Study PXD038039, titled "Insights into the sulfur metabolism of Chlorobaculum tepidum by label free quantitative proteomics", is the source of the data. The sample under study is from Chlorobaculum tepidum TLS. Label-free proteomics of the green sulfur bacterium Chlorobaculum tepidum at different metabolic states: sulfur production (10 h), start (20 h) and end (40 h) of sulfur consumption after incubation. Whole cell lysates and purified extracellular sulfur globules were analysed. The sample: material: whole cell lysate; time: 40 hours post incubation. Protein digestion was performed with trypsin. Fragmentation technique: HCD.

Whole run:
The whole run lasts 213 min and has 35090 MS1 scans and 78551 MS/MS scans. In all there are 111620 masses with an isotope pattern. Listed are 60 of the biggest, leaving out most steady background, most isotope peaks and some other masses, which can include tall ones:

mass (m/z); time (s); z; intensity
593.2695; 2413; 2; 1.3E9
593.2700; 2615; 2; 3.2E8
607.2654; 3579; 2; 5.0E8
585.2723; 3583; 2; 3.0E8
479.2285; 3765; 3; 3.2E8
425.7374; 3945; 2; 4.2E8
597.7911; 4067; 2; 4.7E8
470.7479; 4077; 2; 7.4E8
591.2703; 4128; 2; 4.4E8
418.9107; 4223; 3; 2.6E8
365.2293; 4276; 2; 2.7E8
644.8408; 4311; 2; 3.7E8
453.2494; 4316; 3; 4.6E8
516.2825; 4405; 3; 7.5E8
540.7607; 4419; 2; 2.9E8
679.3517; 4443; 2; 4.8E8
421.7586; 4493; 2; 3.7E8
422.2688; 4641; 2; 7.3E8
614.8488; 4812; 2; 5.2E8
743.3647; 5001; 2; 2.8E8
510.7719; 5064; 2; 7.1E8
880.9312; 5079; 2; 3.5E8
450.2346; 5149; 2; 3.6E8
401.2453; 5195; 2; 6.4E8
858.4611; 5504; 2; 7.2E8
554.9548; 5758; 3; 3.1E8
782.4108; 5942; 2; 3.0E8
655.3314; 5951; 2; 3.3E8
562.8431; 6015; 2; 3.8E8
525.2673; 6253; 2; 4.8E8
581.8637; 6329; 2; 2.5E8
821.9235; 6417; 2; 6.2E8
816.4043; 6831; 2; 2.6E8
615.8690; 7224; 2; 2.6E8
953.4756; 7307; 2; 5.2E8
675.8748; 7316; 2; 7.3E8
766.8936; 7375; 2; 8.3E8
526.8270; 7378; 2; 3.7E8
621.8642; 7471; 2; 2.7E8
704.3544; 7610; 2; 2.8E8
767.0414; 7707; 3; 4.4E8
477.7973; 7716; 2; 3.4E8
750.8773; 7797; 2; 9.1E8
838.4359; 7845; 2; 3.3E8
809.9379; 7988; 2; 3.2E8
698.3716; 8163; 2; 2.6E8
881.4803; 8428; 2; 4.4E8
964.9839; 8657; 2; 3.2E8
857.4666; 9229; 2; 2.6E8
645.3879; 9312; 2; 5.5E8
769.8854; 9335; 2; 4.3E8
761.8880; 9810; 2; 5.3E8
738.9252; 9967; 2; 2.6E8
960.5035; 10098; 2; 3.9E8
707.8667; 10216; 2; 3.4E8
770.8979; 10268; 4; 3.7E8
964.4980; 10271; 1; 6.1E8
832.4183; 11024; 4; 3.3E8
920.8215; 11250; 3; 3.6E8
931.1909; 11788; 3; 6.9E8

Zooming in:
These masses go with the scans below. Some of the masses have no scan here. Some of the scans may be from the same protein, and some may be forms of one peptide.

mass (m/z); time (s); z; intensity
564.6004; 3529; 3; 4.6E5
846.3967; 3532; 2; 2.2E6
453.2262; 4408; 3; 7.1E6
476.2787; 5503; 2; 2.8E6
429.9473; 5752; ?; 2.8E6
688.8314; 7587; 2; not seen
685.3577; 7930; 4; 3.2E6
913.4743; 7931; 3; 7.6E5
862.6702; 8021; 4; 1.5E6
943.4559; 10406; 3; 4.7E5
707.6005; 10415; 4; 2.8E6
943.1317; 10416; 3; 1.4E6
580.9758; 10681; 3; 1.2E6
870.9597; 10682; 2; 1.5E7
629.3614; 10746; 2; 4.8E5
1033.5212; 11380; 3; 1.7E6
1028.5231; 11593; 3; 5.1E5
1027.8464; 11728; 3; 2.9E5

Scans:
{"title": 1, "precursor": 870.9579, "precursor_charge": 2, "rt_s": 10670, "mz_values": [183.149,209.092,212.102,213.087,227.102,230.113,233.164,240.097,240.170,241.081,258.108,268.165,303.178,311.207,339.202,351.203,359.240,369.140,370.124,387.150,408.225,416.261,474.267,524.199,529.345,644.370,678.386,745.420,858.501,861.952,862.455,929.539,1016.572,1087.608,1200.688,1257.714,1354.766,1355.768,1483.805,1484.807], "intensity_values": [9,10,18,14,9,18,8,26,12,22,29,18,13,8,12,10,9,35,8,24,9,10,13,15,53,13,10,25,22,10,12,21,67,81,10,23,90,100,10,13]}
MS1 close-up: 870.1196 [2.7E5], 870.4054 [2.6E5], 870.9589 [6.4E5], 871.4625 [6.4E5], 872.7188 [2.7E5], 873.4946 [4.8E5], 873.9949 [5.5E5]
Candidate: QEEPGLASALTDLLAGR
Reliability: secure, 99%
Fragment matches: 303.178: y3, 416.261: y4, 529.345: y5, 644.370: y6, 745.420: y7, 858.501: y8, 929.539: y9, 1016.572: y10, 1087.608: y11, 1200.688: y12, 1257.714: y13, 1354.766: y14, 1483.805: y15, 258.108: b2, 387.150: b3, 240.097: b2-H2O, 241.081: b2-NH3, 369.140: b3-H2O, 370.124: b3-NH3, 524.199: b5-NH3, 230.113: a2, 861.952: prec-H2O²⁺, 209.092: int EP-H2O, 227.102: int EP, 268.165: int PGL, 339.202: int PGLA, 862.455: prec-H2O²⁺ 13C, 1355.768: y14 13C, 1484.807: y15 13C

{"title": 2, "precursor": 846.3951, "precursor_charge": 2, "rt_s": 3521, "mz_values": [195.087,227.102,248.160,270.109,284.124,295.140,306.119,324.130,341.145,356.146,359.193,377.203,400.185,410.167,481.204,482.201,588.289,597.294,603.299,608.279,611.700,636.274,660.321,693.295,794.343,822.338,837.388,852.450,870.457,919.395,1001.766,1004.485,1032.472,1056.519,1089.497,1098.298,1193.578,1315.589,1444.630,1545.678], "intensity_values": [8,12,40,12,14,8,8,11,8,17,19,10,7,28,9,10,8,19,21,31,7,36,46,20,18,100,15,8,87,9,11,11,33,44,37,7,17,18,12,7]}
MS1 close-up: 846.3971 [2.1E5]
Candidate: [-17.0265]-QGTASAHGEPLGPEETK
Reliability: secure, 99%
Fragment matches: 248.160: y2, 377.203: y3, 603.299: y5, 660.321: y6, 870.457: y8, 1056.519: y10, 1193.578: y11, 597.294: y11²⁺, 270.109: b3, 341.145: b4, 636.274: b7, 693.295: b8, 822.338: b9, 919.395: b10, 1032.472: b11, 1089.497: b12, 1315.589: b14, 1444.630: b15, 1545.678: b16, 359.193: y3-H2O, 852.450: y8-H2O, 588.289: y11-H2O²⁺, 410.167: b5-H2O, 481.204: b6-H2O, 608.279: a7, 794.343: a9, 1004.485: a11, 837.388: prec-H2O²⁺, 195.087: int HG, 227.102: int EP, 284.124: int GEP, 306.119: int HGE-H2O, 324.130: int HGE, 356.146: int PEE

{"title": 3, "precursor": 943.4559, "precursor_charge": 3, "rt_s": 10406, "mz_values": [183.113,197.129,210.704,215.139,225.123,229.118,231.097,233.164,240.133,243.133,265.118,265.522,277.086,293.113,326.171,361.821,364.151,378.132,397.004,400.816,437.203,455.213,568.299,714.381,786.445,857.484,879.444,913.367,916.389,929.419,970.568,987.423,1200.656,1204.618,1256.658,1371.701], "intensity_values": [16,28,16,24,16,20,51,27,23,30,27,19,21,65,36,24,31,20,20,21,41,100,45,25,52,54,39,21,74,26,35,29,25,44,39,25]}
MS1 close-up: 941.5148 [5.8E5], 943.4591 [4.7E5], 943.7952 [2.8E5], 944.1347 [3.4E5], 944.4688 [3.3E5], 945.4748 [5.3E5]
Candidate: YEAYGWHVLSHIDGNDLAAIEQAVR as its M+1 isotope
Reliability: probable, 90%
Fragment matches: 786.445: y7, 857.484: y8, 970.568: y9, 1256.658: y12, 1371.701: y13, 293.113: b2, 364.151: b3, 929.419: b16²⁺, 265.118: a2

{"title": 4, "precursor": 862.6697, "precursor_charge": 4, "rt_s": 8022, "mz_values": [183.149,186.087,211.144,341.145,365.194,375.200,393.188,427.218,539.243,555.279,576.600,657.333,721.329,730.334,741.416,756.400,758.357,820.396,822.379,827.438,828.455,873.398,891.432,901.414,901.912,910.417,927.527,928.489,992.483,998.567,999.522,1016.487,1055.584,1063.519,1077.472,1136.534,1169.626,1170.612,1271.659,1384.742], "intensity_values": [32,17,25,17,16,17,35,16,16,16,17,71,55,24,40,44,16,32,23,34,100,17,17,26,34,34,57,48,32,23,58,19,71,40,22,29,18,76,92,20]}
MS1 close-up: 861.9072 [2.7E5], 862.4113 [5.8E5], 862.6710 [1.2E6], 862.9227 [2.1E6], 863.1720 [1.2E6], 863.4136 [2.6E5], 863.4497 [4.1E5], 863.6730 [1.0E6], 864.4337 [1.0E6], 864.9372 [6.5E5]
Candidate: TPGHPEYGHTPGVETTTGPLGQGIATAVGM[+15.9949]AAAER
Reliability: probable, 90%
Fragment matches: 375.200: y3, 721.329: y7, 820.396: y8, 891.432: y9, 992.483: y10, 1063.519: y11, 393.188: b4, 1077.472: b10, 539.243: b10²⁺, 730.334: b14²⁺, 910.417: b18²⁺, 1136.534: b23²⁺, 657.333: y7-CH4SO, 756.400: y8-CH4SO, 827.438: y9-CH4SO, 928.489: y10-CH4SO, 999.522: y11-CH4SO, 1169.626: y13-CH4SO, 822.379: b16-H2O²⁺, 901.414: b18-H2O²⁺, 365.194: a4, 901.912: b18-H2O²⁺ 13C
Apparently also in the isolation window: AGDPLTDGAVSPQDILR (2+), giving 341.145: b4, 555.279: b6, 828.455: y7, 927.527: y8, 998.567: y9, 1055.584: y10, 1170.612: y11, 1271.659: y12, 1384.742: y13

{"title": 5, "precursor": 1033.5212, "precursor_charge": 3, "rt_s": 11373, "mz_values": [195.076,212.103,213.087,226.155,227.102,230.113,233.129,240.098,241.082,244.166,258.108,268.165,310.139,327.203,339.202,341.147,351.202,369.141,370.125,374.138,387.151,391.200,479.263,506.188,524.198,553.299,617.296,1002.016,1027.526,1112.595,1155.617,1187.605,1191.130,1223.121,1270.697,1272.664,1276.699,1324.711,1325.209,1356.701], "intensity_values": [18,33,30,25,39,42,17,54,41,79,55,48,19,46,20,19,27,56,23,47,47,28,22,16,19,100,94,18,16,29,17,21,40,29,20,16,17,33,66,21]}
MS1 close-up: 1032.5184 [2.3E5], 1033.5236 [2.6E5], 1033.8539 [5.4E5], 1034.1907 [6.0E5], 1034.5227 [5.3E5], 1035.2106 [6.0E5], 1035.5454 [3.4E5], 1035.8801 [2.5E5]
Candidate: QEEPGLASALTDLLAGRFPESWLPEM[+15.9949]PK
Reliability: probable, 90%
Fragment matches: 244.166: y2, 391.200: y3, 617.296: y5, 1187.605: y21²⁺, 1223.121: y22²⁺, 1356.701: y25²⁺, 258.108: b2, 387.151: b3, 226.155: y2-H2O, 327.203: y3-CH4SO, 553.299: y5-CH4SO, 1191.130: y22-CH4SO²⁺, 1324.711: y25-CH4SO²⁺, 240.098: b2-H2O, 241.082: b2-NH3, 369.141: b3-H2O, 370.125: b3-NH3, 524.198: b5-NH3, 230.113: a2, 1027.526: prec-H2O³⁺, 227.102: int EP, 268.165: int PGL, 339.202: int PGLA, 374.138: int PEM[+15.9949], 1325.209: y25-CH4SO²⁺ 13C

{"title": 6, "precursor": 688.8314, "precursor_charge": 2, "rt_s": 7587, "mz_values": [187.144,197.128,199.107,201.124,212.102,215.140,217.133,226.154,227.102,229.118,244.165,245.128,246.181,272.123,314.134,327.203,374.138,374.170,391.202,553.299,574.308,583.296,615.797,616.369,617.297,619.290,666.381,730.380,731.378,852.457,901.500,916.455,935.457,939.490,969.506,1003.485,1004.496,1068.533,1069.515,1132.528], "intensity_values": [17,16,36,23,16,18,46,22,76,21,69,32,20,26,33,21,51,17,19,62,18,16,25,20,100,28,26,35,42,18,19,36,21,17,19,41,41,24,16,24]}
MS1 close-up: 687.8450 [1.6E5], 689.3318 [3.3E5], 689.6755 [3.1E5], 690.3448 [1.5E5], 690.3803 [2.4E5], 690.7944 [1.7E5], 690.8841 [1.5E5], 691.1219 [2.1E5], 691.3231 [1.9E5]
Relative to scan 5, this peptide measures about 1721.89 Da lighter. Recurring here: scan 5's y2, y3 and y5.
Candidate: FPESWLPEM[+15.9949]PK
Reliability: secure, 99%
Fragment matches: 244.165: y2, 391.202: y3, 617.297: y5, 730.380: y6, 916.455: y7, 1003.485: y8, 1132.528: y9, 245.128: b2, 374.170: b3, 226.154: y2-H2O, 327.203: y3-CH4SO, 553.299: y5-CH4SO, 666.381: y6-CH4SO, 852.457: y7-CH4SO, 939.490: y8-CH4SO, 1068.533: y9-CH4SO, 217.133: a2, 314.134: int PES, 374.138: int PEM[+15.9949], 1004.496: y8 13C

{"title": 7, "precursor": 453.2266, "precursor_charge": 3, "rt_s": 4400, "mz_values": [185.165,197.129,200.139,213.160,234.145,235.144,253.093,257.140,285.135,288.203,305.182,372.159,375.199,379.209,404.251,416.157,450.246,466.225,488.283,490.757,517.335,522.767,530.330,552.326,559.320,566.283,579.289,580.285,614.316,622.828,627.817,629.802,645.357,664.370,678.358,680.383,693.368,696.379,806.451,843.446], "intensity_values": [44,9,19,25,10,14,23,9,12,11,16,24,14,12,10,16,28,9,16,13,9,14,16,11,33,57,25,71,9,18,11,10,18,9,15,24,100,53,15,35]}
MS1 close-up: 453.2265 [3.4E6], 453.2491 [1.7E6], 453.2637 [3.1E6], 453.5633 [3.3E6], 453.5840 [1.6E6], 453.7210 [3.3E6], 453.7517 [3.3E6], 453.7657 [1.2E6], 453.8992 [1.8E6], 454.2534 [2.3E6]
Candidate: VYDHFHAIAER
Reliability: secure, 99%
Fragment matches: 375.199: y3, 488.283: y4, 559.320: y5, 696.379: y6, 843.446: y7, 490.757: y8²⁺, 629.802: y10²⁺, 235.144: a2, 416.157: int YDH
Apparently also in the isolation window: EIM[+15.9949]LVGTK (2+), giving 305.182: y3, 404.251: y4, 517.335: y5, 664.370: y6

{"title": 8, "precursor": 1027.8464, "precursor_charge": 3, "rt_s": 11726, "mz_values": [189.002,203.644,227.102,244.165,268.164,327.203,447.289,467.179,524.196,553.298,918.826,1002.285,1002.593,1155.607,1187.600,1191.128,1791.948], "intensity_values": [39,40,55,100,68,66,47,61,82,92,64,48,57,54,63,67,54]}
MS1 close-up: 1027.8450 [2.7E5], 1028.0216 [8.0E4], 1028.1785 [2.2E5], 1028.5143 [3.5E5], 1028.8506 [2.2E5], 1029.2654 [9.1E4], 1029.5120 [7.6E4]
Candidate: [-17.0265]-QEEPGLASALTDLLAGRFPESWLPEM[+15.9949]PK
Reliability: uncertain, 60%
Fragment matches: 244.165: y2, 1187.600: y21²⁺, 467.179: b4, 524.196: b5, 327.203: y3-CH4SO, 553.298: y5-CH4SO, 1155.607: y21-CH4SO²⁺, 268.164: int PGL

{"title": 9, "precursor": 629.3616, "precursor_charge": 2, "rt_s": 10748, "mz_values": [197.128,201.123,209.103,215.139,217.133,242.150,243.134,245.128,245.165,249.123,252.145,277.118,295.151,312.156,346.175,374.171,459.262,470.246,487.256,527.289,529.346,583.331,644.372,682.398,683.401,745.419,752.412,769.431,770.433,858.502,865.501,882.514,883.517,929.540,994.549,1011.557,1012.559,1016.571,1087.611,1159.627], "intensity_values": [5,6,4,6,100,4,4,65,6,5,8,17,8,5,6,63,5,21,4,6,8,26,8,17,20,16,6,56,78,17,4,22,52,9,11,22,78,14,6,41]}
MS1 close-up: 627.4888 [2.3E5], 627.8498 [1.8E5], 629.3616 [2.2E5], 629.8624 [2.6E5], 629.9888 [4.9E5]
Compared with scan 1, the neutral mass is about 483.19 Da lighter. Shared peaks include scan 1's y5, y6, y7, y8, y9, y10 and y11.
Candidate: GLASALTDLLAGR
Reliability: probable, 90%
Fragment matches: 529.346: y5, 644.372: y6, 745.419: y7, 858.502: y8, 929.540: y9, 1016.571: y10, 1087.611: y11, 242.150: b3

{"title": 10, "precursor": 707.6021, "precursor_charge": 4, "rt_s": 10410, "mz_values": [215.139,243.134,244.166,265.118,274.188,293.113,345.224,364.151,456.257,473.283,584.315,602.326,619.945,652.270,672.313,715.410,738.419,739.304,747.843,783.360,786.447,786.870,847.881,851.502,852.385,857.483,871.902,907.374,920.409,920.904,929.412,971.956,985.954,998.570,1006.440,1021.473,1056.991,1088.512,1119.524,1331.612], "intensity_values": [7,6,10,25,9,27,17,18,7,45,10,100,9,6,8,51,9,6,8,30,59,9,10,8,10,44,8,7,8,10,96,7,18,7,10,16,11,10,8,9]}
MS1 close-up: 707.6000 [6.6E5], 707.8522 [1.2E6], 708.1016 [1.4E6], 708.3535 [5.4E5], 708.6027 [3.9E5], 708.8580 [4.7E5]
Candidate: YEAYGWHVLSHIDGNDLAAIEQAVR
Reliability: secure, 99%
Fragment matches: 274.188: y2, 345.224: y3, 473.283: y4, 602.326: y5, 715.410: y6, 786.447: y7, 857.483: y8, 293.113: b2, 364.151: b3, 907.374: b7, 1006.440: b8, 1119.524: b9, 672.313: b11²⁺, 871.902: b15²⁺, 929.412: b16²⁺, 619.945: b16³⁺, 985.954: b17²⁺, 1021.473: b18²⁺, 1056.991: b19²⁺, 456.257: y4-NH3, 584.315: y5-H2O, 920.409: b16-H2O²⁺, 920.904: b16-NH3²⁺, 265.118: a2, 215.139: int IE-CO, 243.134: int IE

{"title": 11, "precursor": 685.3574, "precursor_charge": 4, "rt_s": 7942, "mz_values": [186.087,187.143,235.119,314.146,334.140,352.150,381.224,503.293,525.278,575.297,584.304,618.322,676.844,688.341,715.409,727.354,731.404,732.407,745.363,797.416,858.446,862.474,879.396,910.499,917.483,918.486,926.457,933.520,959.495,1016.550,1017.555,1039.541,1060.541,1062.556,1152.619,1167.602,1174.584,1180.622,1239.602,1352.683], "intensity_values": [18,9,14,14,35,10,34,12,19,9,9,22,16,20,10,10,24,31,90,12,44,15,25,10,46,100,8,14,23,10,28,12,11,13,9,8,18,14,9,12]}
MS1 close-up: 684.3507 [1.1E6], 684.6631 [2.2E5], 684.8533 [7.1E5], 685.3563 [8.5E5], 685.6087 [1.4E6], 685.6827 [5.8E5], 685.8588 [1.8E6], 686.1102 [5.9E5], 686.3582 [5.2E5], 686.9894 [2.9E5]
Candidate: NAQEIDDRPSLIIVNTTIGYGSPHK
Reliability: secure, 99%
Fragment matches: 381.224: y3, 525.278: y5, 688.341: y6, 745.363: y7, 858.446: y8, 959.495: y9, 1060.541: y10, 1174.584: y11, 186.087: b2, 314.146: b3, 1239.602: b11, 1352.683: b12, 676.844: b12²⁺, 727.354: y7-H2O
Apparently also in the isolation window: GIVHDNQDIEAFDNVVIR (3+), giving 715.409: y6, 862.474: y7, 879.396: b8, 933.520: y8, 1062.556: y9

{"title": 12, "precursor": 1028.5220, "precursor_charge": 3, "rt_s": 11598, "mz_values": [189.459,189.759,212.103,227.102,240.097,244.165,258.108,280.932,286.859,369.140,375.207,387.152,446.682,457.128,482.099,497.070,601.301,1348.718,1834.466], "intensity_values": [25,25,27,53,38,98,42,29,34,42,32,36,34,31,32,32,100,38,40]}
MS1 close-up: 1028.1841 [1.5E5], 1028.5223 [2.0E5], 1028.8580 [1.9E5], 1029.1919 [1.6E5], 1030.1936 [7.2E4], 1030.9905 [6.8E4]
Candidate: QEEPGLASALTDLLAGRFPESWLPEMPK as its M+1 isotope
Reliability: uncertain, 60%
Fragment matches: 244.165: y2, 375.207: y3, 601.301: y5, 1348.718: y25²⁺, 258.108: b2, 387.152: b3, 240.097: b2-H2O, 369.140: b3-H2O, 227.102: int EP

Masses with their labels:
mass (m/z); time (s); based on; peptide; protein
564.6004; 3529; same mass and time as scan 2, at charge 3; [-17.0265]-QGTASAHGEPLGPEETK; tkt
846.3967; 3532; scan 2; [-17.0265]-QGTASAHGEPLGPEETK; tkt
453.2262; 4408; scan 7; VYDHFHAIAER; tkt
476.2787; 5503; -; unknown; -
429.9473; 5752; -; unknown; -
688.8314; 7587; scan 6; FPESWLPEM[+15.9949]PK; tkt
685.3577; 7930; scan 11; NAQEIDDRPSLIIVNTTIGYGSPHK; tkt
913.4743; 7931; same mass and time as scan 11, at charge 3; NAQEIDDRPSLIIVNTTIGYGSPHK; tkt
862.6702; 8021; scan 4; TPGHPEYGHTPGVETTTGPLGQGIATAVGM[+15.9949]AAAER; tkt
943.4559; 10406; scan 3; YEAYGWHVLSHIDGNDLAAIEQAVR as its M+1 isotope; tkt
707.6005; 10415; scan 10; YEAYGWHVLSHIDGNDLAAIEQAVR; tkt
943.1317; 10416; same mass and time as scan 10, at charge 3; YEAYGWHVLSHIDGNDLAAIEQAVR; tkt
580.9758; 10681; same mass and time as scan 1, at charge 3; QEEPGLASALTDLLAGR; tkt
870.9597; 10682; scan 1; QEEPGLASALTDLLAGR; tkt
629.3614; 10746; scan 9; GLASALTDLLAGR; tkt
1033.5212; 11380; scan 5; QEEPGLASALTDLLAGRFPESWLPEM[+15.9949]PK; tkt
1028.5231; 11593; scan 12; QEEPGLASALTDLLAGRFPESWLPEMPK as its M+1 isotope (uncertain); tkt, if the peptide is right
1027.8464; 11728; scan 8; [-17.0265]-QEEPGLASALTDLLAGRFPESWLPEM[+15.9949]PK (uncertain); tkt, if the peptide is right

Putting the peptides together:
- Scans 1, 2, 3, 4, 5, 6, 7, 9, 10 and 11: 9 peptides of Transketolase (tkt, Q8KBB9). These scans cover residues 118-152, 226-292, 312-322 and 339-366 of its 688 residues. Scans 8 and 12 may belong here too.